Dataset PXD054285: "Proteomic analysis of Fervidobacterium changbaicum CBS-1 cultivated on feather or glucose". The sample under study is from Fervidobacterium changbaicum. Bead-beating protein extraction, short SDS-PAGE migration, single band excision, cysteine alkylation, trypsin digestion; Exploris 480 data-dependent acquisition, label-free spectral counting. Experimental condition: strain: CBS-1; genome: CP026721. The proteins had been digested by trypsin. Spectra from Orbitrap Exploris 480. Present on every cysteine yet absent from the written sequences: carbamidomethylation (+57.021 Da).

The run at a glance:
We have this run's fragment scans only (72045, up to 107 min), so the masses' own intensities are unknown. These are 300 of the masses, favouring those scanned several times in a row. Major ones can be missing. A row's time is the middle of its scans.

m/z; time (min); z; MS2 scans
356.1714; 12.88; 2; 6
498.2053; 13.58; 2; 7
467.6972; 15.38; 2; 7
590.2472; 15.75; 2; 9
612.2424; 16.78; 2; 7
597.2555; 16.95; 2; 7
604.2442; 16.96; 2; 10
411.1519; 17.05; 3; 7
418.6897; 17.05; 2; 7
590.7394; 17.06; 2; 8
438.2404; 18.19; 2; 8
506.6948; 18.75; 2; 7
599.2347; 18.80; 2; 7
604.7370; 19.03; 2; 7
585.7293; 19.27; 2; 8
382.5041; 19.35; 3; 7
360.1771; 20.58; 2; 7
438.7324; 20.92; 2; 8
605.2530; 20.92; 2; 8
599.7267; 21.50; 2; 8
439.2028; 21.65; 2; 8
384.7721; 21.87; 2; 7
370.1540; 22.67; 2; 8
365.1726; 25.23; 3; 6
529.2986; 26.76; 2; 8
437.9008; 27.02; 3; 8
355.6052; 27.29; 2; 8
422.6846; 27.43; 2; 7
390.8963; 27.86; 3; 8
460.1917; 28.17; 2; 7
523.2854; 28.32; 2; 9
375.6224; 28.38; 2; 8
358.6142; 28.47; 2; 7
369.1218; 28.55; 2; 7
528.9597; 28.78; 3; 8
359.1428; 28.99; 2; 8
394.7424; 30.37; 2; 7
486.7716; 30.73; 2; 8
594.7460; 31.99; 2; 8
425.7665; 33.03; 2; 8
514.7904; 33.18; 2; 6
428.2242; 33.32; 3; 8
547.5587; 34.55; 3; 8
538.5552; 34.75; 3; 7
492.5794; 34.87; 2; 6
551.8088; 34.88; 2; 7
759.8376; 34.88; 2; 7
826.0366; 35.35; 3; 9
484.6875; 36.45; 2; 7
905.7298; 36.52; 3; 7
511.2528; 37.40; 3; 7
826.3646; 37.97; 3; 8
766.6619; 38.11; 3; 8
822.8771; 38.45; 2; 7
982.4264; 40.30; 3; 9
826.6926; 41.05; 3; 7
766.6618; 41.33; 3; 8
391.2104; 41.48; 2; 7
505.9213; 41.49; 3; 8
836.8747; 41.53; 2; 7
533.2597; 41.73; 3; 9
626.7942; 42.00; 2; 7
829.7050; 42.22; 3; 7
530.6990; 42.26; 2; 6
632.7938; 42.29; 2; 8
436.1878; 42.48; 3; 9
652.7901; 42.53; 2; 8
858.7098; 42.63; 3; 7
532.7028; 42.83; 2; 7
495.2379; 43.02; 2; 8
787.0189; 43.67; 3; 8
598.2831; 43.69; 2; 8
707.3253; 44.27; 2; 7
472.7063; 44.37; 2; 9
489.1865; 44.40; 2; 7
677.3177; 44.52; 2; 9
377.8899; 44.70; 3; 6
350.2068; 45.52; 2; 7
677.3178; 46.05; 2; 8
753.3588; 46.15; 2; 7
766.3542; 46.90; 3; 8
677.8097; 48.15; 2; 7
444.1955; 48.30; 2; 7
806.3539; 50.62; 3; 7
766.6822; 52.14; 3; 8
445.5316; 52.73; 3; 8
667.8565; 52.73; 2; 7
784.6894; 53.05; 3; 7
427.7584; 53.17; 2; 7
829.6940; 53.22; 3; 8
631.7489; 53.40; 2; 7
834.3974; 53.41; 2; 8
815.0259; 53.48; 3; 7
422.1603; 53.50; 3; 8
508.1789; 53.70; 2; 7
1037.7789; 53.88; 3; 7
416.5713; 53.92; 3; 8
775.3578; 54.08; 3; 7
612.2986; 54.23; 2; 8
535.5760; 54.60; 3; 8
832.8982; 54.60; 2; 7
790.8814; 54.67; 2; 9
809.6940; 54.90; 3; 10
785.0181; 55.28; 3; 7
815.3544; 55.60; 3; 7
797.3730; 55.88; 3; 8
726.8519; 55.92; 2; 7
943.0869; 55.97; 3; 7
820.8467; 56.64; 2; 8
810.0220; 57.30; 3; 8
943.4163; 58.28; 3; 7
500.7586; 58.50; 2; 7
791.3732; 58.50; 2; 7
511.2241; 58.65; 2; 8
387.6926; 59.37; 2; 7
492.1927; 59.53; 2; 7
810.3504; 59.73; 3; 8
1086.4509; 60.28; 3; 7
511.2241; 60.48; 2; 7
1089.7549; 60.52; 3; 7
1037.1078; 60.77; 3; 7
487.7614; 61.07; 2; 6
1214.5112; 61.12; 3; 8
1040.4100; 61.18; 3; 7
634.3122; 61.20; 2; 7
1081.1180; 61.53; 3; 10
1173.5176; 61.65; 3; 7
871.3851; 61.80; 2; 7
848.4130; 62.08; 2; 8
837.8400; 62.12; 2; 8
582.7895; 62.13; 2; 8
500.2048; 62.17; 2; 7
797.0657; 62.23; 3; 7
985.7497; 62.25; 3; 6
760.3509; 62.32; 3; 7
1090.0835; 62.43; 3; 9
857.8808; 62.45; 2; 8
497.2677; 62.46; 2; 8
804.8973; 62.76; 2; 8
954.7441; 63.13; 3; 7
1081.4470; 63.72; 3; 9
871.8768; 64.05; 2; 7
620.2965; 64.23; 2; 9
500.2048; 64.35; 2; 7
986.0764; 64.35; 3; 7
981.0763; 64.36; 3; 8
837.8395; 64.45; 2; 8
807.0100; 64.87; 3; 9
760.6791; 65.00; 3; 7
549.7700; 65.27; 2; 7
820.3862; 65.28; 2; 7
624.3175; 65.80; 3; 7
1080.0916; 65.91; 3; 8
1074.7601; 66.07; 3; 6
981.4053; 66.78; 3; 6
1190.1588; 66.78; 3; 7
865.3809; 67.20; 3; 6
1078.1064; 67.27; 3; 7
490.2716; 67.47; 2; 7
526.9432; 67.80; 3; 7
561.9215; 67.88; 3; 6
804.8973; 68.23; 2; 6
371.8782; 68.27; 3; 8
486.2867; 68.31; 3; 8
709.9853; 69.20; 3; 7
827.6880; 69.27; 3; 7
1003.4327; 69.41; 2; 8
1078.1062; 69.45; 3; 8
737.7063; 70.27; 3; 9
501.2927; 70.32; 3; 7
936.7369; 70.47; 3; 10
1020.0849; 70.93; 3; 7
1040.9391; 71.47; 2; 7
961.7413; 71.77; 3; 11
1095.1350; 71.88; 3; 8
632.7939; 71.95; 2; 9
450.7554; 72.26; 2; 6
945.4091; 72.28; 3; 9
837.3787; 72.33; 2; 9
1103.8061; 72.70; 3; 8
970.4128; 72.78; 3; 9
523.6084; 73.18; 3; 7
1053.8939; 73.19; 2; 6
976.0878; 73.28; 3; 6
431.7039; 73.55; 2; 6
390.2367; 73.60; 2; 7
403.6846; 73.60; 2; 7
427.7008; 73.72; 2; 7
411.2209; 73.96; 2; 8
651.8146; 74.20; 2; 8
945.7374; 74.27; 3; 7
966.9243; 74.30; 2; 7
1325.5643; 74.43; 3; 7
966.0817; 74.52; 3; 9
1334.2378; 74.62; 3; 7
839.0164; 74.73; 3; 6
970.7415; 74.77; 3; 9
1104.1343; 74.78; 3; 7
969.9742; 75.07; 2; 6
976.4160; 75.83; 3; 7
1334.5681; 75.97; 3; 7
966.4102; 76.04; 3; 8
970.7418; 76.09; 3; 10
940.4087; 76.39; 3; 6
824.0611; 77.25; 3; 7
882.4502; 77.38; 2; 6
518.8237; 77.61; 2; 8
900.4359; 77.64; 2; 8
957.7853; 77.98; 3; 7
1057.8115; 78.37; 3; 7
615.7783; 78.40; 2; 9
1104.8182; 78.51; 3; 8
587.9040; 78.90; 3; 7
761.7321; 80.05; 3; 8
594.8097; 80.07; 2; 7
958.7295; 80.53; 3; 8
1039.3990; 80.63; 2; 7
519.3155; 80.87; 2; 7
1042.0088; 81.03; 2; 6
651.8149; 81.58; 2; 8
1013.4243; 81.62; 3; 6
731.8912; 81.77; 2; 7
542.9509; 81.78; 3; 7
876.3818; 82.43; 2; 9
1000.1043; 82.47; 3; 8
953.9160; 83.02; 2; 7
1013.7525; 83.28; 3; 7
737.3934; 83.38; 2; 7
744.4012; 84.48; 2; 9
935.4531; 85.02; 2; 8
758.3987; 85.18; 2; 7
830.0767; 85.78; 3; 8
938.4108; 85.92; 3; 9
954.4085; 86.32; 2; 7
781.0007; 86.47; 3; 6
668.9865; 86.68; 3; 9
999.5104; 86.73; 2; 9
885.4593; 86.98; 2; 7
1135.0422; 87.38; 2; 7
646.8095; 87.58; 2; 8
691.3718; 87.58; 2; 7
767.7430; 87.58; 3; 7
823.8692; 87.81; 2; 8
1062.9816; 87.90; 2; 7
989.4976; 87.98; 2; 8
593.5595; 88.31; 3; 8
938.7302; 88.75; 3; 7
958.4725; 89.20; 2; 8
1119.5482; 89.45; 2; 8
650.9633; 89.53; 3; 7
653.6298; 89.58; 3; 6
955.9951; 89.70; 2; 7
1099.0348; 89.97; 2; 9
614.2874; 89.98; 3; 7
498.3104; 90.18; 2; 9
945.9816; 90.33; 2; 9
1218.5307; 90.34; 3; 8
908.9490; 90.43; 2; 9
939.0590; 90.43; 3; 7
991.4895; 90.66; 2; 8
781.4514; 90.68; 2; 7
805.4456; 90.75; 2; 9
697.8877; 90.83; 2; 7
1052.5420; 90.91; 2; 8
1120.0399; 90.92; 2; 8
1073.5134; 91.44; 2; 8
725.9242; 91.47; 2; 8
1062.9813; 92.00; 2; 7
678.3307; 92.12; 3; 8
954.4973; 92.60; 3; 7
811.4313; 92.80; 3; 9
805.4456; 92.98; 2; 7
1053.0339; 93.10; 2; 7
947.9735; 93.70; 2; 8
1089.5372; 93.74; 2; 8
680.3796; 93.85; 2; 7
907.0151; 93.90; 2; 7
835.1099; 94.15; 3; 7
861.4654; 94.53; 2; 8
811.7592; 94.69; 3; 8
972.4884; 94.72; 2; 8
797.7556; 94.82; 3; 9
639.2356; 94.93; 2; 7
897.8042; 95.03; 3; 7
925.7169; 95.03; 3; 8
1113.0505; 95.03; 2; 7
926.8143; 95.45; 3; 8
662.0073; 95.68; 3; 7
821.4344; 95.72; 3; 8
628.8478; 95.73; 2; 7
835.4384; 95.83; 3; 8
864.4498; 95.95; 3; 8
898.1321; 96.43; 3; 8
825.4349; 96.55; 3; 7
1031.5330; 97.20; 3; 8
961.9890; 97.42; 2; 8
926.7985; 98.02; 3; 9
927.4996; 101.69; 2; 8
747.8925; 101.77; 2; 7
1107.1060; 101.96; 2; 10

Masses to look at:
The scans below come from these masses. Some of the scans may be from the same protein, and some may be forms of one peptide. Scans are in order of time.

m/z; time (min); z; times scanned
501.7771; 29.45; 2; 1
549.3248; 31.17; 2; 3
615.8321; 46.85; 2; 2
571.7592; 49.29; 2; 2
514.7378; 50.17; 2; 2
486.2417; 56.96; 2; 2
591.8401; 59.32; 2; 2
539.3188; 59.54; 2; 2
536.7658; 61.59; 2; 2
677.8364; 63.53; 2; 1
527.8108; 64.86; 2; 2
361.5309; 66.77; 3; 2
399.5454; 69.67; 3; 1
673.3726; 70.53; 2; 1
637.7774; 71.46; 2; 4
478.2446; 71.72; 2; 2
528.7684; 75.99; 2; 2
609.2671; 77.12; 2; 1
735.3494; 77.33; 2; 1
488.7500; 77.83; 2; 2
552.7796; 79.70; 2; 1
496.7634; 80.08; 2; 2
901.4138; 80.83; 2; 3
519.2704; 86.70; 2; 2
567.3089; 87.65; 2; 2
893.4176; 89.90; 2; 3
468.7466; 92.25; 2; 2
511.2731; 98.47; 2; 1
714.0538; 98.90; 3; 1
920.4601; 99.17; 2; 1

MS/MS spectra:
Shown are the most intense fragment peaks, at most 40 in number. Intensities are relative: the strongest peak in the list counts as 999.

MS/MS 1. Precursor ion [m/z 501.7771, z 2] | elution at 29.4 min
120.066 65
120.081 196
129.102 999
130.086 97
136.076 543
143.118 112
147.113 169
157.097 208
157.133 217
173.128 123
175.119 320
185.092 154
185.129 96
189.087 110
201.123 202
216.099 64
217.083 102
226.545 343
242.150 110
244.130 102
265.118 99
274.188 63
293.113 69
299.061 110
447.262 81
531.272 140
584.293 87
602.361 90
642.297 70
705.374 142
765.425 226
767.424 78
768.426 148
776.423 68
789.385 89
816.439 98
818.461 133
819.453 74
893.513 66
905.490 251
Hits:
1. PSISQETLK [confident]
Peaks accounted for:
| m/z | ion |
|---|---|
| 129.102 | y1-18 |
| 905.490 | y8 |
| 157.097 | a2 |
| 147.113 | y1 |
| 185.092 | b2 |
| 705.374 | y6 |
| 818.461 | y7 |
| 130.086 | y1-17 |

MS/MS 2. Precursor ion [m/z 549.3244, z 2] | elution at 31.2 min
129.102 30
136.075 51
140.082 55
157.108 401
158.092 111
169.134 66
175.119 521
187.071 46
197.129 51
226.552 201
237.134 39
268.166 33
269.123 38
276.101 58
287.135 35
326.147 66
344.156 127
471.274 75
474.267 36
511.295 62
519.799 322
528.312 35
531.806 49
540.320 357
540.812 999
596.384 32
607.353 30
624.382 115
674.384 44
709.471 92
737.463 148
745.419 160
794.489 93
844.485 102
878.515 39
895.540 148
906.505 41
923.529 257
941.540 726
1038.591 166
Hits:
1. RPVASLIGER [confident]
Peaks accounted for:
| m/z | ion |
|---|---|
| 540.812 | p-17^2 |
| 941.540 | y9 |
| 175.119 | y1 |
| 157.108 | y1-18 |
| 540.320 | p-18^2 |
| 923.529 | b9 |
| 745.419 | y7 |
| 895.540 | a9 |
| 737.463 | b7 |
| 344.156 | y3-17 |
| 624.382 | b6 |
| 158.092 | y1-17 |
| 844.485 | y8 |
| 794.489 | b8 |
| 709.471 | a7 |
| 471.274 | y9^2 |
| 169.134 | int(PV-28) |
| 511.295 | b5 |
| 197.129 | int(PV) |
| 187.071 | int(GE) |
| 674.384 | y6 |
| 906.505 | b9-17 |
| 237.134 | b2-17 |
| 474.267 | y4 |
| 287.135 | y2-17 |
| 268.166 | int(PVA) |
| 596.384 | a6 |
| 607.353 | b6-17 |

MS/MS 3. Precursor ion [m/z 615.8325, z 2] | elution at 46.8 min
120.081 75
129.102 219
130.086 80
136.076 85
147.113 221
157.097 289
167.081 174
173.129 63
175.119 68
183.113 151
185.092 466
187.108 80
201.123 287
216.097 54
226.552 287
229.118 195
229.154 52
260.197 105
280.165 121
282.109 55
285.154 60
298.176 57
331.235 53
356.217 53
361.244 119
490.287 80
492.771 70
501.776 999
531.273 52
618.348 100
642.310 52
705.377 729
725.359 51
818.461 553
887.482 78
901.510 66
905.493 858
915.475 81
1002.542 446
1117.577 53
Against scan 1, this peptide measures about 228.11 Da heavier. The peaks in common include that scan's y1, y6, y7 and y8.
Hits:
1. LDPSISQETLK [confident]
Peaks accounted for:
| m/z | ion |
|---|---|
| 501.776 | y9^2 |
| 905.493 | y8 |
| 705.377 | y6 |
| 818.461 | y7 |
| 185.092 | int(PS) |
| 1002.542 | y9 |
| 157.097 | int(PS-28) |
| 201.123 | a2 |
| 147.113 | y1 |
| 129.102 | y1-18 |
| 229.118 | b2 |
| 167.081 | int(PS-18) |
| 361.244 | y3 |
| 260.197 | y2 |
| 618.348 | y5 |
| 130.086 | y1-17 |
| 490.287 | y4 |
| 887.482 | y8-18 |
| 492.771 | y9-18^2 |
| 298.176 | a3 |
| 216.097 | int(SQ) |
| 1117.577 | y10 |
| 642.310 | int(PSISQE) |

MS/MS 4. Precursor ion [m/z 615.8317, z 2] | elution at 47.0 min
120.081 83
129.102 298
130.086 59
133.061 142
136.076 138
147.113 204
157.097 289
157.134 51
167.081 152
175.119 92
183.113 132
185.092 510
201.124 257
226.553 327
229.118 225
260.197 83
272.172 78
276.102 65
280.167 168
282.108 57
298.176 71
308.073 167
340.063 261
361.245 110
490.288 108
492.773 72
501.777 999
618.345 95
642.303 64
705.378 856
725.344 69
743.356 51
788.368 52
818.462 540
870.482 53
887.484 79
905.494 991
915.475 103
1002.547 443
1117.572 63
Same precursor as scan 3 and at about the same time. The peaks in common include that scan's y4, y5, y6, y7, y8, y9, y9^2 and y10.
Hits:
1. LDPSISQETLK [confident]
Peaks accounted for:
| m/z | ion |
|---|---|
| 501.777 | y9^2 |
| 905.494 | y8 |
| 705.378 | y6 |
| 818.462 | y7 |
| 185.092 | int(PS) |
| 1002.547 | y9 |
| 129.102 | y1-18 |
| 157.097 | int(PS-28) |
| 201.124 | a2 |
| 229.118 | b2 |
| 147.113 | y1 |
| 167.081 | int(PS-18) |
| 361.245 | y3 |
| 490.288 | y4 |
| 618.345 | y5 |
| 260.197 | y2 |
| 887.484 | y8-18 |
| 492.773 | y9-18^2 |
| 298.176 | a3 |
| 1117.572 | y10 |
| 130.086 | y1-17 |

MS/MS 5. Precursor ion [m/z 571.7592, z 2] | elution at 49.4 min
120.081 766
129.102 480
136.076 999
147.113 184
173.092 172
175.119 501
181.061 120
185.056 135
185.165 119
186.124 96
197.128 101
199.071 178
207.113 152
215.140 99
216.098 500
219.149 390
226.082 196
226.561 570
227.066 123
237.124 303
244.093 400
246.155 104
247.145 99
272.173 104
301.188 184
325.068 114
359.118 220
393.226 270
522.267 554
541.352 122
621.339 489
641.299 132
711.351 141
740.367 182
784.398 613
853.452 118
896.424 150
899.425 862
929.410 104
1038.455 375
Hits:
1. NEDYVEFAR [confident]
Peaks accounted for:
| m/z | ion |
|---|---|
| 136.076 | imm Y |
| 899.425 | y7 |
| 120.081 | imm F |
| 784.398 | y6 |
| 522.267 | y4 |
| 175.119 | y1 |
| 216.098 | a2 |
| 621.339 | y5 |
| 244.093 | b2 |
| 393.226 | y3 |
| 359.118 | b3 |
| 226.082 | b2-18 |
| 227.066 | b2-17 |
| 246.155 | y2 |

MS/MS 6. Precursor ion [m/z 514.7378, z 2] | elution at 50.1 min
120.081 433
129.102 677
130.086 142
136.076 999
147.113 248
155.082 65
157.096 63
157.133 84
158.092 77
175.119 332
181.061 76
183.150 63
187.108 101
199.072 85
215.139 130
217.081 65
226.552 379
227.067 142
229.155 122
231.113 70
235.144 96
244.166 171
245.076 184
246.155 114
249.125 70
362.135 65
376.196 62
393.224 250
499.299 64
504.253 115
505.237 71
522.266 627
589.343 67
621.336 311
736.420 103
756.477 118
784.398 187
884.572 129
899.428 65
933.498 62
Compared with scan 5, this peptide measures about 114.04 Da lighter. Shared peaks include scan 5's y1, y2, y3, y4, y5, y6 and y7. Shifted by that mass: scan 5's b3 to 245.076 (b2 here).
Hits:
1. EDYVEFAR [confident]
Peaks accounted for:
| m/z | ion |
|---|---|
| 136.076 | imm Y |
| 522.266 | y4 |
| 120.081 | imm F |
| 175.119 | y1 |
| 621.336 | y5 |
| 393.224 | y3 |
| 784.398 | y6 |
| 245.076 | b2 |
| 227.067 | b2-18 |
| 504.253 | y4-18 |
| 246.155 | y2 |
| 158.092 | y1-17 |
| 505.237 | y4-17 |
| 899.428 | y7 |
| 217.081 | a2 |
| 376.196 | y3-17 |

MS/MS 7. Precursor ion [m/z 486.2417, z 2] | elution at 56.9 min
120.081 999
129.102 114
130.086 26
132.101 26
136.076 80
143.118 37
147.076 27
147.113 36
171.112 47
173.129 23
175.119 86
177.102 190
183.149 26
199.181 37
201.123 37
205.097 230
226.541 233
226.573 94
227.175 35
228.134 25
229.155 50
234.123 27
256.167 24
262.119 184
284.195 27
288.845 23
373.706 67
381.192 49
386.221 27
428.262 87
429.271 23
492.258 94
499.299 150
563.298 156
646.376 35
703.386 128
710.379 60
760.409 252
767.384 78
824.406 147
Hits:
1. FGGFAGLM(+15.99)R [confident]
Peaks accounted for:
| m/z | ion |
|---|---|
| 120.081 | imm F |
| 760.409 | y8-64 |
| 205.097 | b2 |
| 177.102 | a2 |
| 262.119 | b3 |
| 563.298 | y5 |
| 499.299 | y5-64 |
| 824.406 | y8 |
| 703.386 | y7-64 |
| 492.258 | y4 |
| 428.262 | y4-64 |
| 175.119 | y1 |
| 767.384 | y7 |
| 171.112 | int(GL) |
| 143.118 | int(GL-28) |
| 234.123 | a3 |

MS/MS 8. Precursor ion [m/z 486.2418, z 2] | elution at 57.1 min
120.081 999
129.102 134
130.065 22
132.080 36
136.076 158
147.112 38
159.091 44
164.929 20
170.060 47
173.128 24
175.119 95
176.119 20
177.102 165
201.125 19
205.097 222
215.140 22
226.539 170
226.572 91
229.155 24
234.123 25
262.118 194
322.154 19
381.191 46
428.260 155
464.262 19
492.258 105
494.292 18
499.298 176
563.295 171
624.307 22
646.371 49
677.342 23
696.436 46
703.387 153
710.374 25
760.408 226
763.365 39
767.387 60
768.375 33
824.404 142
The same precursor as scan 7 and at about the same time. Shared peaks include that scan's b2, b3, y1, y4, y5, y7 and y8.
Hits:
1. FGGFAGLM(+15.99)R [confident]
Peaks accounted for:
| m/z | ion |
|---|---|
| 120.081 | imm F |
| 760.408 | y8-64 |
| 205.097 | b2 |
| 262.118 | b3 |
| 499.298 | y5-64 |
| 563.295 | y5 |
| 177.102 | a2 |
| 428.260 | y4-64 |
| 703.387 | y7-64 |
| 824.404 | y8 |
| 492.258 | y4 |
| 175.119 | y1 |
| 767.387 | y7 |
| 646.371 | y6-64 |
| 234.123 | a3 |
| 322.154 | y2 |

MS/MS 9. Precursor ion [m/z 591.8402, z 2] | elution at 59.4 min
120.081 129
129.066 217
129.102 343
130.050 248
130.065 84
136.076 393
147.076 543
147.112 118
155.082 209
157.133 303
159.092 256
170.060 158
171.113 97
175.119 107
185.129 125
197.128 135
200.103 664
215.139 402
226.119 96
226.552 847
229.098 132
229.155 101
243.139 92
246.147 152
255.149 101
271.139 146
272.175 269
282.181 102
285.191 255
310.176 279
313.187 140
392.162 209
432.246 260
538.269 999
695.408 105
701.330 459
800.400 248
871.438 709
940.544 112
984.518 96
Hits: unknown

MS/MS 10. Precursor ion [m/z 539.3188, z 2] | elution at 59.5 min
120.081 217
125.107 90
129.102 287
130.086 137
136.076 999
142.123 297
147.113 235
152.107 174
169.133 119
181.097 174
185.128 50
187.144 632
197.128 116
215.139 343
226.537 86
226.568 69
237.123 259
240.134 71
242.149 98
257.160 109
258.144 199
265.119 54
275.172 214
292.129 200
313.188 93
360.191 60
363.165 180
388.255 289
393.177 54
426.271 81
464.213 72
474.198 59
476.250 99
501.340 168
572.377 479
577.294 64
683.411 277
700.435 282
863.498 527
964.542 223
Hits:
1. LTYQALLQK [confident]
Peaks accounted for:
| m/z | ion |
|---|---|
| 136.076 | imm Y |
| 187.144 | a2 |
| 863.498 | y7 |
| 572.377 | y5 |
| 215.139 | b2 |
| 388.255 | y3 |
| 129.102 | y1-18 |
| 700.435 | y6 |
| 683.411 | y6-17 |
| 237.123 | int(TY-28) |
| 147.113 | y1 |
| 964.542 | y8 |
| 275.172 | y2 |
| 292.129 | int(YQ) |
| 258.144 | y2-17 |
| 363.165 | int(YQA) |
| 501.340 | y4 |
| 130.086 | y1-17 |
| 197.128 | b2-18 |
| 257.160 | y2-18 |
| 476.250 | int(YQAL) |
| 242.149 | int(LQ) |
| 313.188 | int(QAL) |
| 426.271 | int(QALL) |
| 464.213 | int(TYQA) |
| 577.294 | b5 |
| 360.191 | b3-18 |
| 265.119 | int(TY) |
| 393.177 | int(TYQ) |
| 185.128 | int(AL) |

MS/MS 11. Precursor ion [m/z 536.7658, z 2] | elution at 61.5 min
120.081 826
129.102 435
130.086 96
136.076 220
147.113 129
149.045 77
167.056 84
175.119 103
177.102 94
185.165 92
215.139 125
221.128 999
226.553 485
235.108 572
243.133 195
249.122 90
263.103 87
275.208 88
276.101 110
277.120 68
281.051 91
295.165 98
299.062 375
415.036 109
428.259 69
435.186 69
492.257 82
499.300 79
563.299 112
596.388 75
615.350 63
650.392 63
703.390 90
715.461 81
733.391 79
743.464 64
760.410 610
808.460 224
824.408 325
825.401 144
Against scan 8, this peptide measures about 101.05 Da heavier. Shared peaks include scan 8's y1, y4, y5 and y8.
Hits:
1. TFGGFAGLM(+15.99)R [tentative]
Peaks accounted for:
| m/z | ion |
|---|---|
| 221.128 | a2 |
| 120.081 | imm F |
| 760.410 | y8-64 |
| 824.408 | y8 |
| 563.299 | y5 |
| 175.119 | y1 |
| 249.122 | b2 |
| 703.390 | y7-64 |
| 492.257 | y4 |
| 499.300 | y5-64 |
| 428.259 | y4-64 |

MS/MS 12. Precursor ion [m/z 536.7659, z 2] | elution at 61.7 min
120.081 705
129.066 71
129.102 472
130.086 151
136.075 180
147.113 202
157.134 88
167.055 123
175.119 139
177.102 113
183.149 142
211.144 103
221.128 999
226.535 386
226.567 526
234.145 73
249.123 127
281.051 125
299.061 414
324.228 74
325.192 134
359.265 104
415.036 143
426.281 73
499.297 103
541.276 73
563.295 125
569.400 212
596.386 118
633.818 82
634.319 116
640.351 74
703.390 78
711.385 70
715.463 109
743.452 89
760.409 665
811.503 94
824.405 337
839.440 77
Hits:
1. TFGGFAGLM(+15.99)R [tentative]
Peaks accounted for:
| m/z | ion |
|---|---|
| 221.128 | a2 |
| 120.081 | imm F |
| 760.409 | y8-64 |
| 824.405 | y8 |
| 175.119 | y1 |
| 249.123 | b2 |
| 563.295 | y5 |
| 499.297 | y5-64 |
| 703.390 | y7-64 |

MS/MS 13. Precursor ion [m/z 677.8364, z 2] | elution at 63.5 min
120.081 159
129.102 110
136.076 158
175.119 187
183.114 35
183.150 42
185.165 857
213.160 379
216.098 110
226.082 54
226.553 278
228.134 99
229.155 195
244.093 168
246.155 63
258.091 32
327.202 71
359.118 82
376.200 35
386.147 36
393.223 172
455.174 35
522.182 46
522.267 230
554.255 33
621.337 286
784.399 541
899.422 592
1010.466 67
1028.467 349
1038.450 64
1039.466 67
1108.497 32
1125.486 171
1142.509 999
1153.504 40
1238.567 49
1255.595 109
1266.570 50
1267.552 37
Compared with scan 5, this peptide measures about 212.15 Da heavier. Recurring here: that scan's y1, y2, y3, y4, y5, y6 and y7.
Hits:
1. VLNEDYVEFAR [confident]
Peaks accounted for:
| m/z | ion |
|---|---|
| 1142.509 | y9 |
| 185.165 | a2 |
| 899.422 | y7 |
| 784.399 | y6 |
| 213.160 | b2 |
| 1028.467 | y8 |
| 621.337 | y5 |
| 522.267 | y4 |
| 175.119 | y1 |
| 393.223 | y3 |
| 1125.486 | y9-17 |
| 244.093 | int(NE) |
| 120.081 | imm F |
| 136.076 | imm Y |
| 216.098 | int(NE-28) |
| 1255.595 | y10 |
| 228.134 | int(LN) |
| 359.118 | int(NED) |
| 327.202 | b3 |
| 1010.466 | y8-18 |
| 246.155 | y2 |
| 226.082 | int(NE-18) |
| 1238.567 | y10-17 |
| 522.182 | int(NEDY) |
| 376.200 | y3-17 |

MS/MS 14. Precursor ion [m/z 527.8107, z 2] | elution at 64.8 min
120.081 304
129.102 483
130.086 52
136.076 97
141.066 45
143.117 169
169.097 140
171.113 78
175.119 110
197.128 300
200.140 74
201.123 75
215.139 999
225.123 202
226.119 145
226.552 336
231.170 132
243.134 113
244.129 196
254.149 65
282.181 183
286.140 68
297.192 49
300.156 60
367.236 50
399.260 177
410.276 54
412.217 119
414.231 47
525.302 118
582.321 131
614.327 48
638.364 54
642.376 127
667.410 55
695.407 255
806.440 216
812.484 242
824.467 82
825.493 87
Hits:
1. ELGLDKPAIV [confident]
Peaks accounted for:
| m/z | ion |
|---|---|
| 215.139 | a2 |
| 812.484 | y8 |
| 806.440 | b8-18 |
| 225.123 | b2-18 |
| 282.181 | int(PAI) |
| 399.260 | y4 |
| 231.170 | y2 |
| 642.376 | y6 |
| 412.217 | int(DKPA) |
| 243.134 | b2 |
| 286.140 | int(GLD) |
| 300.156 | b3 |
| 410.276 | int(KPAI) |
| 297.192 | int(KPA) |

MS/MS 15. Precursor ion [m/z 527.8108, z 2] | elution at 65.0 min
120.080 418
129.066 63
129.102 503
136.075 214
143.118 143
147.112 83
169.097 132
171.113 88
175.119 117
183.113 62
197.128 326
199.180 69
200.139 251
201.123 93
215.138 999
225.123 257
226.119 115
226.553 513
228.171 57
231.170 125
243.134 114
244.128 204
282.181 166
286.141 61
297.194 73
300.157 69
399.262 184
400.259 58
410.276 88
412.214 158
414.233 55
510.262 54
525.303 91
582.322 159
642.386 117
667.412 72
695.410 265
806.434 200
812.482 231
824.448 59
Same precursor as scan 14 and at about the same time. Shared peaks include scan 14's b2, b3, y2, y4, y6 and y8.
Hits:
1. ELGLDKPAIV [confident]
Peaks accounted for:
| m/z | ion |
|---|---|
| 215.138 | a2 |
| 225.123 | b2-18 |
| 812.482 | y8 |
| 806.434 | b8-18 |
| 399.262 | y4 |
| 282.181 | int(PAI) |
| 231.170 | y2 |
| 642.386 | y6 |
| 243.134 | b2 |
| 410.276 | int(KPAI) |
| 297.194 | int(KPA) |
| 300.157 | b3 |
| 286.141 | int(GLD) |
| 824.448 | b8 |
| 414.233 | int(GLDK) |
| 510.262 | b5-18 |

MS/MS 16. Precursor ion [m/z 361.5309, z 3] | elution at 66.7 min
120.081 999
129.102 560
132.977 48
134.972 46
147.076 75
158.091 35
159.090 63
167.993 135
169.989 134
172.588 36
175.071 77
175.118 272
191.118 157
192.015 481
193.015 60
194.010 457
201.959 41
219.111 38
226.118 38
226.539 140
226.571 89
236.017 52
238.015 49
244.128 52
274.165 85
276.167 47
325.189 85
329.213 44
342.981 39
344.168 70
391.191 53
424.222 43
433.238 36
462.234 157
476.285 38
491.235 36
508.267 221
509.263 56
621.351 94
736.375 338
Hits:
1. AFKDIFWR [confident]
Peaks accounted for:
| m/z | ion |
|---|---|
| 120.081 | imm F |
| 736.375 | y5 |
| 175.118 | y1 |
| 508.267 | y3 |
| 462.234 | b4 |
| 191.118 | a2 |
| 621.351 | y4 |
| 344.168 | y2-17 |
| 159.090 | imm W |
| 244.128 | int(KD) |
| 424.222 | y6-17^2 |
| 219.111 | b2 |
| 172.588 | y2-17^2 |
| 491.235 | y3-17 |
| 158.091 | y1-17 |

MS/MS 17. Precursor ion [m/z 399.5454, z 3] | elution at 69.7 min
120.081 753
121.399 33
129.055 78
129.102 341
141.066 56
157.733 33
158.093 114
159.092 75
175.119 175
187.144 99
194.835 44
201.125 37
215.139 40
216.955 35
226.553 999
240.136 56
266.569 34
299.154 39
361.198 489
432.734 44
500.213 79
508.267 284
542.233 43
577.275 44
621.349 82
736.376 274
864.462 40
Compared with scan 16, this peptide measures about 114.04 Da heavier. The peaks in common include that scan's y1, y3, y4 and y5.
Hits:
1. NAFKDIFWR [confident]
Peaks accounted for:
| m/z | ion |
|---|---|
| 120.081 | imm F |
| 361.198 | y2 |
| 508.267 | y3 |
| 736.376 | y5 |
| 175.119 | y1 |
| 158.093 | a2 |
| 621.349 | y4 |
| 159.092 | imm W |
| 432.734 | y6^2 |
| 864.462 | y6 |

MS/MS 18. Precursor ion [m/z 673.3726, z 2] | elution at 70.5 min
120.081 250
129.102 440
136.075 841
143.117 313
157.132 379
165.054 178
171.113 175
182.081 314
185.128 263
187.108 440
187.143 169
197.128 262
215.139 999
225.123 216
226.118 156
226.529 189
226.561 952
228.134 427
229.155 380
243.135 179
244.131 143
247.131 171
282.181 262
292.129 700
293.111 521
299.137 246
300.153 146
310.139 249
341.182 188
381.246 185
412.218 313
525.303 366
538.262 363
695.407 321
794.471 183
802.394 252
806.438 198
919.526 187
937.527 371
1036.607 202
Hits:
1. ELGLDKPAIVQY [fairly confident]
Peaks accounted for:
| m/z | ion |
|---|---|
| 215.139 | a2 |
| 136.075 | imm Y |
| 292.129 | y2-18 |
| 293.111 | y2-17 |
| 937.527 | b9 |
| 182.081 | y1 |
| 412.218 | int(DKPA) |
| 282.181 | int(PAI) |
| 310.139 | y2 |
| 225.123 | b2-18 |
| 1036.607 | b10 |
| 806.438 | b8-18 |
| 341.182 | int(DKP) |
| 919.526 | b9-18 |
| 381.246 | int(PAIV) |
| 243.135 | b2 |
| 300.153 | b3 |

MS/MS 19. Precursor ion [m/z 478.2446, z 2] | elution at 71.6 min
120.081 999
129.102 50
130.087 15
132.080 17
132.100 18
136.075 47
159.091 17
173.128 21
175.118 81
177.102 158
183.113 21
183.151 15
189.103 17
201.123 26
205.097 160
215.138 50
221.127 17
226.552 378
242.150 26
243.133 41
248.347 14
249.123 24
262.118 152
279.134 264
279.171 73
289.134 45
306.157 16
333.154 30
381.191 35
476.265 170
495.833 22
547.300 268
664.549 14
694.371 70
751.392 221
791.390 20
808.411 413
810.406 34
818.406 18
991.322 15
Against scan 7, this peptide measures about 15.99 Da lighter. Shared peaks include scan 7's b2, b3 and y1. Moved by the same mass: that scan's y4 to 476.265, y5 to 547.300, y7 to 751.392, y8 to 808.411.
Hits:
1. FGGFAGLMR [confident]
Peaks accounted for:
| m/z | ion |
|---|---|
| 120.081 | imm F |
| 808.411 | y8 |
| 547.300 | y5 |
| 751.392 | y7 |
| 476.265 | y4 |
| 205.097 | b2 |
| 177.102 | a2 |
| 262.118 | b3 |
| 175.118 | y1 |
| 694.371 | y6 |
| 289.134 | y2-17 |
| 333.154 | int(GGFA) |
| 242.150 | int(AGL) |
| 791.390 | y8-17 |
| 306.157 | y2 |

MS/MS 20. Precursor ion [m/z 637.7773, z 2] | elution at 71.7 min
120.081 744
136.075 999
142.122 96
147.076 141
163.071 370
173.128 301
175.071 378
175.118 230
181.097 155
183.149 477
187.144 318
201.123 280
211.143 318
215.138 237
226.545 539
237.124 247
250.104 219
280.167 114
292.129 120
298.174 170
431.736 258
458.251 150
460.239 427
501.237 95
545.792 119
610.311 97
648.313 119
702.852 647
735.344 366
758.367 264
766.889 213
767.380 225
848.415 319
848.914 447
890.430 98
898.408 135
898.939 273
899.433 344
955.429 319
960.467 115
Hits:
1. GDFGYSFYYR [confident]
Peaks accounted for:
| m/z | ion |
|---|---|
| 136.075 | imm Y |
| 120.081 | imm F |
| 735.344 | y5 |
| 955.429 | y7 |
| 175.118 | y1 |
| 898.408 | y6 |
| 292.129 | a3 |
| 648.313 | y4 |

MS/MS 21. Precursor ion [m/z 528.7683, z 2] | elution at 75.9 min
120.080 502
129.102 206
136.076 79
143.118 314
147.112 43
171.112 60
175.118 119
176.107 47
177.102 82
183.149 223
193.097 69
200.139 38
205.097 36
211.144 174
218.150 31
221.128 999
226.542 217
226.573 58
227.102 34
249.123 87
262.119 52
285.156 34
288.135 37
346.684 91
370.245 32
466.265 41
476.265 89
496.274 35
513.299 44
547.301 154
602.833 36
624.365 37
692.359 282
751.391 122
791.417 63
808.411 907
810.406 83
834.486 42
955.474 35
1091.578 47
Compared with scan 19, this peptide measures about 101.05 Da heavier. Shared peaks include that scan's y1, y4, y5 and y8.
Hits:
1. TFGGFAGLMR [confident]
Peaks accounted for:
| m/z | ion |
|---|---|
| 221.128 | a2 |
| 808.411 | y8 |
| 120.080 | imm F |
| 143.118 | int(GL-28) |
| 547.301 | y5 |
| 175.118 | y1 |
| 476.265 | y4 |
| 249.123 | b2 |
| 177.102 | int(FG-28) |
| 171.112 | int(GL) |
| 262.119 | int(FGG) |
| 288.135 | b3-18 |
| 205.097 | int(FG) |
| 955.474 | y9 |

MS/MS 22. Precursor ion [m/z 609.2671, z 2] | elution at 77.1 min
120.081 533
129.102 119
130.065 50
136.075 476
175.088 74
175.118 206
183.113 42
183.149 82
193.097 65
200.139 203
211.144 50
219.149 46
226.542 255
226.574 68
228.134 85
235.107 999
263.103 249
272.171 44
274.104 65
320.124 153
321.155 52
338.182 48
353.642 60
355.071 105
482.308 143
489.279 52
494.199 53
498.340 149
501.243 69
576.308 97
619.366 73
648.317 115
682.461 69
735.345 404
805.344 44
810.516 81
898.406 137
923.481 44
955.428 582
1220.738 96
Against scan 20, the neutral mass is about 57.02 Da lighter. Recurring here: scan 20's y1, y4, y5, y6 and y7.
Hits:
1. DFGYSFYYR [confident]
Peaks accounted for:
| m/z | ion |
|---|---|
| 235.107 | a2 |
| 955.428 | y7 |
| 120.081 | imm F |
| 136.075 | imm Y |
| 735.345 | y5 |
| 263.103 | b2 |
| 175.118 | y1 |
| 320.124 | b3 |
| 898.406 | y6 |
| 648.317 | y4 |
| 501.243 | y3 |
| 321.155 | y2-17 |
| 338.182 | y2 |

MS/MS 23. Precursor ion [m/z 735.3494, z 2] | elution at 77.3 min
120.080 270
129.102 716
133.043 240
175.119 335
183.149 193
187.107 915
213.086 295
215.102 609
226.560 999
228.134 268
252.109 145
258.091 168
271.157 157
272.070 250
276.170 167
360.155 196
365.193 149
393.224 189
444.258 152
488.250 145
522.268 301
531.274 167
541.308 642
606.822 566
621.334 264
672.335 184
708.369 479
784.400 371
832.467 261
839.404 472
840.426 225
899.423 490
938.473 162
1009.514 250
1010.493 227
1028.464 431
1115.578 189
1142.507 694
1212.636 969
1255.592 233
Against scan 13, the neutral mass is about 115.03 Da heavier. Recurring here: that scan's y3, y4, y5, y6, y7, y8, y9 and y10.
Hits:
1. DVLNEDYVEFAR [confident]
Peaks accounted for:
| m/z | ion |
|---|---|
| 187.107 | a2 |
| 1142.507 | y9 |
| 215.102 | b2 |
| 899.423 | y7 |
| 1028.464 | y8 |
| 784.400 | y6 |
| 175.119 | y1 |
| 522.268 | y4 |
| 120.080 | imm F |
| 621.334 | y5 |
| 1255.592 | y10 |
| 393.224 | y3 |

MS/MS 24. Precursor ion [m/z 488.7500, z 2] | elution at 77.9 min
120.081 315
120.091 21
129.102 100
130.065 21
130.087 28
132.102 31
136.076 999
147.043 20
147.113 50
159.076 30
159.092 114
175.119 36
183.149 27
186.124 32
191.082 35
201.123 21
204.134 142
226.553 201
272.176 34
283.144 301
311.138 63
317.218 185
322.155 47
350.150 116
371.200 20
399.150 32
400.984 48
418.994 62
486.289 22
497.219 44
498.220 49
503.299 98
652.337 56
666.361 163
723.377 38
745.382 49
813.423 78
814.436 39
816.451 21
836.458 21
Hits:
1. YFYWLGK [confident]
Peaks accounted for:
| m/z | ion |
|---|---|
| 136.076 | imm Y |
| 120.081 | imm F |
| 283.144 | a2 |
| 317.218 | y3 |
| 666.361 | y5 |
| 204.134 | y2 |
| 350.150 | int(YW) |
| 159.092 | imm W |
| 129.102 | y1-18 |
| 503.299 | y4 |
| 813.423 | y6 |
| 311.138 | b2 |
| 147.113 | y1 |
| 322.155 | int(YW-28) |
| 497.219 | int(FYW) |
| 186.124 | y2-18 |
| 130.087 | y1-17 |

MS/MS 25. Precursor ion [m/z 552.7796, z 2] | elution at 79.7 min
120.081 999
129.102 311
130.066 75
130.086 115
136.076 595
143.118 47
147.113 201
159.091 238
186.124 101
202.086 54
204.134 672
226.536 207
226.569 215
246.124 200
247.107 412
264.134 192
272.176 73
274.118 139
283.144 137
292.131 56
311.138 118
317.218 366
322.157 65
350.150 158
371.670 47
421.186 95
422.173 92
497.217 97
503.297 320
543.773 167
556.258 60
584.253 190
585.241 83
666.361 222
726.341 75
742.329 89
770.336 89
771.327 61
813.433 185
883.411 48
Compared with scan 24, this peptide measures about 128.06 Da heavier. Shared peaks include scan 24's y1, y2, y3, y4, y5 and y6.
Hits:
1. QYFYWLGK [confident]
Peaks accounted for:
| m/z | ion |
|---|---|
| 120.081 | imm F |
| 204.134 | y2 |
| 136.076 | imm Y |
| 317.218 | y3 |
| 503.297 | y4 |
| 129.102 | y1-18 |
| 159.091 | imm W |
| 666.361 | y5 |
| 147.113 | y1 |
| 264.134 | a2 |
| 584.253 | b4-18 |
| 813.433 | y6 |
| 543.773 | p-18^2 |
| 350.150 | int(YW) |
| 274.118 | b2-18 |
| 283.144 | int(YF-28) |
| 311.138 | int(YF) |
| 130.086 | y1-17 |
| 186.124 | y2-18 |
| 497.217 | int(FYW) |
| 421.186 | b3-18 |
| 422.173 | b3-17 |
| 770.336 | b5-18 |
| 322.157 | int(YW-28) |
| 292.131 | b2 |
| 883.411 | b6-18 |

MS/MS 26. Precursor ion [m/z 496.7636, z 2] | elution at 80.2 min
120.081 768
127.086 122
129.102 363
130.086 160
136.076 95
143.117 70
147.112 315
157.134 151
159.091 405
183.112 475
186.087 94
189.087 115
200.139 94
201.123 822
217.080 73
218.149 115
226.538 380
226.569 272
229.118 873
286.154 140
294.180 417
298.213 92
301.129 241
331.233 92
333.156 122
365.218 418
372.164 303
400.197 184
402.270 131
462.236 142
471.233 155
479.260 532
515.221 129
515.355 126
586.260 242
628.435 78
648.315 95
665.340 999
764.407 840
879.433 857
Hits:
1. LDVWNAFK [confident]
Peaks accounted for:
| m/z | ion |
|---|---|
| 665.340 | y5 |
| 229.118 | b2 |
| 879.433 | y7 |
| 764.407 | y6 |
| 201.123 | a2 |
| 120.081 | imm F |
| 479.260 | y4 |
| 365.218 | y3 |
| 294.180 | y2 |
| 159.091 | imm W |
| 129.102 | y1-18 |
| 147.112 | y1 |
| 372.164 | int(WNA) |
| 301.129 | int(WN) |
| 400.197 | int(VWN) |
| 130.086 | y1-17 |
| 471.233 | int(VWNA) |
| 462.236 | y4-17 |
| 286.154 | int(VW) |
| 515.221 | int(DVWN) |
| 333.156 | int(NAF) |
| 648.315 | y5-17 |
| 186.087 | int(NA) |

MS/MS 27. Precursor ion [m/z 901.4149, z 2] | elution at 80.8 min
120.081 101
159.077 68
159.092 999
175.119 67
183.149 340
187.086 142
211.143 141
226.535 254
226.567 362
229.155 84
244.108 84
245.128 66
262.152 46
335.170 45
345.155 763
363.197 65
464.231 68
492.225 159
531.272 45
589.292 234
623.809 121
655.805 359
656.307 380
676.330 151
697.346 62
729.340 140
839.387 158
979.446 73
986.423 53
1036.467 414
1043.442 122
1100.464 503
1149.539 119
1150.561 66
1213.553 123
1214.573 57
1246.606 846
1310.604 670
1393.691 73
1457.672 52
Hits:
1. TGWFPIGGM(+15.99)YSPETSR [confident]
Peaks accounted for:
| m/z | ion |
|---|---|
| 159.092 | imm W |
| 1246.606 | y12-64 |
| 345.155 | b3 |
| 1310.604 | b12 |
| 1100.464 | y10 |
| 1036.467 | y10-64 |
| 656.307 | y12^2 13C |
| 655.805 | y12^2 |
| 183.149 | int(PI-28) |
| 589.292 | y5 |
| 492.225 | b4 |
| 839.387 | y7 |
| 676.330 | y6 |
| 211.143 | int(PI) |
| 729.340 | y13^2 |
| 1213.553 | b11 |
| 1043.442 | y9 |
| 623.809 | y12-64^2 |
| 1149.539 | b11-64 |
| 120.081 | imm F |
| 244.108 | int(GW) |
| 979.446 | y9-64 |
| 159.077 | b2 |
| 464.231 | a4 |
| 175.119 | y1 |
| 245.128 | y2-17 |
| 363.197 | y3 |
| 986.423 | y8 |
| 1457.672 | y13 |
| 262.152 | y2 |

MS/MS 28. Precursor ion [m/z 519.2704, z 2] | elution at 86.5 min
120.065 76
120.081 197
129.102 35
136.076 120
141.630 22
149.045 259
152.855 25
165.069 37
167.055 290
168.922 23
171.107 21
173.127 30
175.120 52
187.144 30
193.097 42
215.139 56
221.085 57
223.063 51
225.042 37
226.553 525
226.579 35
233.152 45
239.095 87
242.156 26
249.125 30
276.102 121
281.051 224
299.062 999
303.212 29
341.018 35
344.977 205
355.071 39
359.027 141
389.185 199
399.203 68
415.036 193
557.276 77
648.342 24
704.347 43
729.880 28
Hits:
1. M(+15.99)QLPAFTLT [confident]
Peaks accounted for:
| m/z | ion |
|---|---|
| 389.185 | b3 |
| 120.081 | imm F |
| 276.102 | b2 |
| 557.276 | b5 |
| 120.065 | y1 |
| 215.139 | y2-18 |
| 233.152 | y2 |
| 704.347 | b6 |

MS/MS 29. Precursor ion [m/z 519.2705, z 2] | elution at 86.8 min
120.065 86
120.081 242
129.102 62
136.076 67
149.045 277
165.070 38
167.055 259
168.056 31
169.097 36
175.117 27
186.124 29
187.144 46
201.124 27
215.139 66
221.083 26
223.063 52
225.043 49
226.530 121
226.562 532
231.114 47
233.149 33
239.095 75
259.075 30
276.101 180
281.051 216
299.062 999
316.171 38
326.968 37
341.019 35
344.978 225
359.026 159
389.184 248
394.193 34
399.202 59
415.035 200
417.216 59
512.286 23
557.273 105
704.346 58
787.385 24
Same precursor as scan 28 and at about the same time. Shared peaks include scan 28's b2, b3, b5, b6, y1 and y2.
Hits:
1. M(+15.99)QLPAFTLT [confident]
Peaks accounted for:
| m/z | ion |
|---|---|
| 389.184 | b3 |
| 120.081 | imm F |
| 276.101 | b2 |
| 557.273 | b5 |
| 120.065 | y1 |
| 215.139 | y2-18 |
| 417.216 | int(PAFT) |
| 704.346 | b6 |
| 233.149 | y2 |
| 259.075 | b2-17 |
| 787.385 | b7-18 |

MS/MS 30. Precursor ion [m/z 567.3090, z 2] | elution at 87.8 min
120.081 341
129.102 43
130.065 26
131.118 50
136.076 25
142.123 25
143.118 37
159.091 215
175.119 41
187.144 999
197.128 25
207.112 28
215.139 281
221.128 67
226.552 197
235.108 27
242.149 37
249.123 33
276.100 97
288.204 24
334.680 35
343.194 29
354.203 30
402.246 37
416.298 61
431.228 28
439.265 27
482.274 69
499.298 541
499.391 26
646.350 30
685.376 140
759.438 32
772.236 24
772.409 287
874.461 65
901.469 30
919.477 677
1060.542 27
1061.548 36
Hits:
1. TIFSWPGLGR [confident]
Peaks accounted for:
| m/z | ion |
|---|---|
| 187.144 | a2 |
| 919.477 | y8 |
| 499.298 | y5 |
| 120.081 | imm F |
| 772.409 | y7 |
| 215.139 | b2 |
| 159.091 | imm W |
| 685.376 | y6 |
| 482.274 | y5-17 |
| 175.119 | y1 |
| 402.246 | y4 |
| 334.680 | y6-17^2 |
| 901.469 | y8-18 |
| 343.194 | y6^2 |
| 207.112 | int(FS-28) |
| 431.228 | b4-18 |
| 235.108 | int(FS) |
| 197.128 | b2-18 |

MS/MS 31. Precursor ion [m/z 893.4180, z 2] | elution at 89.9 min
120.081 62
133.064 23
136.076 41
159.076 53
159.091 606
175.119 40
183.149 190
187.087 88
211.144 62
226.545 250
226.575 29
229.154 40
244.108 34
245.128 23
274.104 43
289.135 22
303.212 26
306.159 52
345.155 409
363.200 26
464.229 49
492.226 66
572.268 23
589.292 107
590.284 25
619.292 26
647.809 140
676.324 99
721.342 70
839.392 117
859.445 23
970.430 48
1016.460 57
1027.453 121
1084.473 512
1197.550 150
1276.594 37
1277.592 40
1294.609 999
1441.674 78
Compared with scan 27, the neutral mass is about 15.99 Da lighter. Recurring here: scan 27's b2, b3, b4, y1, y3, y5, y6 and y7. Moved by the same mass: that scan's b11 to 1197.550, b12 to 1294.609, y8 to 970.430, y9 to 1027.453, y10 to 1084.473.
Hits:
1. TGWFPIGGMYSPETSR [confident]
Peaks accounted for:
| m/z | ion |
|---|---|
| 1294.609 | b12 |
| 159.091 | imm W |
| 1084.473 | y10 |
| 345.155 | b3 |
| 183.149 | int(PI-28) |
| 1197.550 | b11 |
| 647.809 | y12^2 |
| 1027.453 | y9 |
| 839.392 | y7 |
| 589.292 | y5 |
| 676.324 | y6 |
| 1441.674 | y13 |
| 721.342 | y13^2 |
| 492.226 | b4 |
| 120.081 | imm F |
| 211.144 | int(PI) |
| 159.076 | b2 |
| 464.229 | a4 |
| 970.430 | y8 |
| 136.076 | imm Y |
| 1277.592 | y12-17 |
| 175.119 | y1 |
| 1276.594 | b12-18 |
| 244.108 | int(GW) |
| 363.200 | y3 |
| 619.292 | int(PIGGMY) |
| 590.284 | y11-18^2 |
| 245.128 | y2-17 |
| 572.268 | y5-17 |

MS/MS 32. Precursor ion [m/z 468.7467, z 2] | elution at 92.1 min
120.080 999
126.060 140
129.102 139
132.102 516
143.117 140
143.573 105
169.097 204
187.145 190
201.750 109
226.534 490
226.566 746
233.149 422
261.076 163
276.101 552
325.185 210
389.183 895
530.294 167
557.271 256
Against scan 28, this peptide measures about 101.05 Da lighter. The peaks in common include that scan's b2, b3 and b5. Shifted by that mass: that scan's y2 to 132.102 (y1 here).
Hits:
1. M(+15.99)QLPAFTL [confident]
Peaks accounted for:
| m/z | ion |
|---|---|
| 120.080 | imm F |
| 389.183 | b3 |
| 276.101 | b2 |
| 132.102 | y1 |
| 233.149 | y2 |
| 557.271 | b5 |
| 325.185 | b3-64 |
| 169.097 | int(PA) |
| 530.294 | y5-18 |

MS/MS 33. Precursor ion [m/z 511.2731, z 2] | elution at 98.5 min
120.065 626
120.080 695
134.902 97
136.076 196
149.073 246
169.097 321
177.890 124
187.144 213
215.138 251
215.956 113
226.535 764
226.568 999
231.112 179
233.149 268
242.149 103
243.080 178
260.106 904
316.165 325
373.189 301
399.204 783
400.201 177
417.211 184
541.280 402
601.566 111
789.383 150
Relative to scan 28, the neutral mass is about 15.99 Da lighter. Shared peaks include that scan's y1 and y2. Shifted by that mass: scan 28's b2 to 260.106, b3 to 373.189, b5 to 541.280.
Hits:
1. MQLPAFTLT [confident]
Peaks accounted for:
| m/z | ion |
|---|---|
| 260.106 | b2 |
| 120.080 | imm F |
| 120.065 | y1 |
| 541.280 | b5 |
| 316.165 | int(PAF) |
| 169.097 | int(PA) |
| 373.189 | b3 |
| 233.149 | y2 |
| 215.138 | y2-18 |
| 417.211 | int(PAFT) |
| 243.080 | b2-17 |
| 242.149 | int(QL) |

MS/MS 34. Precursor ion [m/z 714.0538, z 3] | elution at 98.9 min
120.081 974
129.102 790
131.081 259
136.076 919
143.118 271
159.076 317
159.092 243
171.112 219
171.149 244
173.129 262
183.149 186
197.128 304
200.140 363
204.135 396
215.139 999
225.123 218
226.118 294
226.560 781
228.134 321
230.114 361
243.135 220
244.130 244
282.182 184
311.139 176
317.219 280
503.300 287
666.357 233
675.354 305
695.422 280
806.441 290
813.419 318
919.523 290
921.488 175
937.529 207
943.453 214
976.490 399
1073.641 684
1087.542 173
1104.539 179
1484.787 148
Compared with scan 18, this peptide measures about 794.41 Da heavier. Shared peaks include that scan's b2 and b9. Moved by the same mass: scan 18's y1 to 976.490 (y7 here), y2 to 1104.539 (y8 here).
Hits:
1. ELGLDKPAIVQYFYWLGK [confident]
Peaks accounted for:
| m/z | ion |
|---|---|
| 215.139 | a2 |
| 120.081 | imm F |
| 136.076 | imm Y |
| 129.102 | y1-18 |
| 976.490 | y7 |
| 204.135 | y2 |
| 200.140 | int(VQ-28) |
| 228.134 | int(VQ) |
| 813.419 | y6 |
| 806.441 | b8-18 |
| 919.523 | b9-18 |
| 503.300 | y4 |
| 317.219 | y3 |
| 143.118 | int(LG-28) |
| 244.130 | int(DK) |
| 159.092 | imm W |
| 666.357 | y5 |
| 243.135 | b2 |
| 171.112 | int(LG) |
| 225.123 | b2-18 |
| 937.529 | b9 |
| 282.182 | int(PAI) |
| 1104.539 | y8 |
| 311.139 | int(YF) |
| 1087.542 | y8-17 |
| 1484.787 | y12 |

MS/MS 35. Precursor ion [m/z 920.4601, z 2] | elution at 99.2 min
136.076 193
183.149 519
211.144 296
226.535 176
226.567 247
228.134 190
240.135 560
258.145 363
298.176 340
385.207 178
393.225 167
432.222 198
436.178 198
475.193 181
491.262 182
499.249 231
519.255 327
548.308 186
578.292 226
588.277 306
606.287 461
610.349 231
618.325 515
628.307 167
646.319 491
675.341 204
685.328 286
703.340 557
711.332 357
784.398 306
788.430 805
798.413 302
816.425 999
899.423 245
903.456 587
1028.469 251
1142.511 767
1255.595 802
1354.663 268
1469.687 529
Compared with scan 23, this peptide measures about 370.22 Da heavier. Shared peaks include that scan's y3, y6, y7, y8, y9 and y10.
Hits:
1. GSLLDVLNEDYVEFAR [confident]
Peaks accounted for:
| m/z | ion |
|---|---|
| 1255.595 | y10 |
| 1142.511 | y9 |
| 240.135 | b3-18 |
| 1469.687 | y12 |
| 258.145 | b3 |
| 784.398 | y6 |
| 1354.663 | y11 |
| 1028.469 | y8 |
| 899.423 | y7 |
| 136.076 | imm Y |
| 628.307 | y10^2 |
| 393.225 | y3 |

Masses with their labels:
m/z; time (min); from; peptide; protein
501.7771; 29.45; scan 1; PSISQETLK; ABC transporter permease (A0ABX5QSQ9)
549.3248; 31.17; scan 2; RPVASLIGER; ABC transporter permease (A0ABX5QSQ9)
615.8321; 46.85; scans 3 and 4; LDPSISQETLK; ABC transporter permease (A0ABX5QSQ9)
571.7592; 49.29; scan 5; NEDYVEFAR; ABC transporter permease (A0ABX5QSQ9)
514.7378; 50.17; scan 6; EDYVEFAR; ABC transporter permease (A0ABX5QSQ9)
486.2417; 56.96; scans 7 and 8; FGGFAGLM(+15.99)R; ABC transporter permease (A0ABX5QSQ9)
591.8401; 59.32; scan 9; unknown; -
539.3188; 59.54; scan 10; LTYQALLQK; ABC transporter permease (A0ABX5QSQ9)
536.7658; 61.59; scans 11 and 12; TFGGFAGLM(+15.99)R (uncertain); ABC transporter permease (A0ABX5QSQ9), if the peptide is right
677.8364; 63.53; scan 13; VLNEDYVEFAR; ABC transporter permease (A0ABX5QSQ9)
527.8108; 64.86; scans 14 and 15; ELGLDKPAIV; ABC transporter permease (A0ABX5QSQ9)
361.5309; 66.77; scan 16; AFKDIFWR; ABC transporter permease (A0ABX5QSQ9)
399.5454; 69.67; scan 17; NAFKDIFWR; ABC transporter permease (A0ABX5QSQ9)
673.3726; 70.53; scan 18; ELGLDKPAIVQY; ABC transporter permease (A0ABX5QSQ9)
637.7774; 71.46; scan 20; GDFGYSFYYR; ABC transporter permease (A0ABX5QSQ9)
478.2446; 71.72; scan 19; FGGFAGLMR; ABC transporter permease (A0ABX5QSQ9)
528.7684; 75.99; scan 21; TFGGFAGLMR; ABC transporter permease (A0ABX5QSQ9)
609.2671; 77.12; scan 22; DFGYSFYYR; ABC transporter permease (A0ABX5QSQ9)
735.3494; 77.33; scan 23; DVLNEDYVEFAR; ABC transporter permease (A0ABX5QSQ9)
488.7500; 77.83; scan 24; YFYWLGK; ABC transporter permease (A0ABX5QSQ9)
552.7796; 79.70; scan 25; QYFYWLGK; ABC transporter permease (A0ABX5QSQ9)
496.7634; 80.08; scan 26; LDVWNAFK; ABC transporter permease (A0ABX5QSQ9)
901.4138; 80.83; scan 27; TGWFPIGGM(+15.99)YSPETSR; ABC transporter permease (A0ABX5QSQ9)
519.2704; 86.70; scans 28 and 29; M(+15.99)QLPAFTLT; ABC transporter permease (A0ABX5QSQ9)
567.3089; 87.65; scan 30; TIFSWPGLGR; ABC transporter permease (A0ABX5QSQ9)
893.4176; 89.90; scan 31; TGWFPIGGMYSPETSR; ABC transporter permease (A0ABX5QSQ9)
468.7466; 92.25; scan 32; M(+15.99)QLPAFTL; ABC transporter permease (A0ABX5QSQ9)
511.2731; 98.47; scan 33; MQLPAFTLT; ABC transporter permease (A0ABX5QSQ9)
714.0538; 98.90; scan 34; ELGLDKPAIVQYFYWLGK; ABC transporter permease (A0ABX5QSQ9)
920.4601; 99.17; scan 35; GSLLDVLNEDYVEFAR; ABC transporter permease (A0ABX5QSQ9)

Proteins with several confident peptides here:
- Scans 1, 2, 3, 4, 5, 6, 7, 8, 10, 13, 14, 15, 16, 17, 18, 19, 20, 21, 22, 23, 24, 25, 26, 27, 28, 29, 30, 31, 32, 33, 34 and 35: 25 peptides of ABC transporter permease (CBS1_06680, A0ABX5QSQ9). These scans cover residues 40-50, 55-72, 76-95, 159-205, 209-224 and 266-284 of its 321 residues. Scans 11 and 12 may belong here too.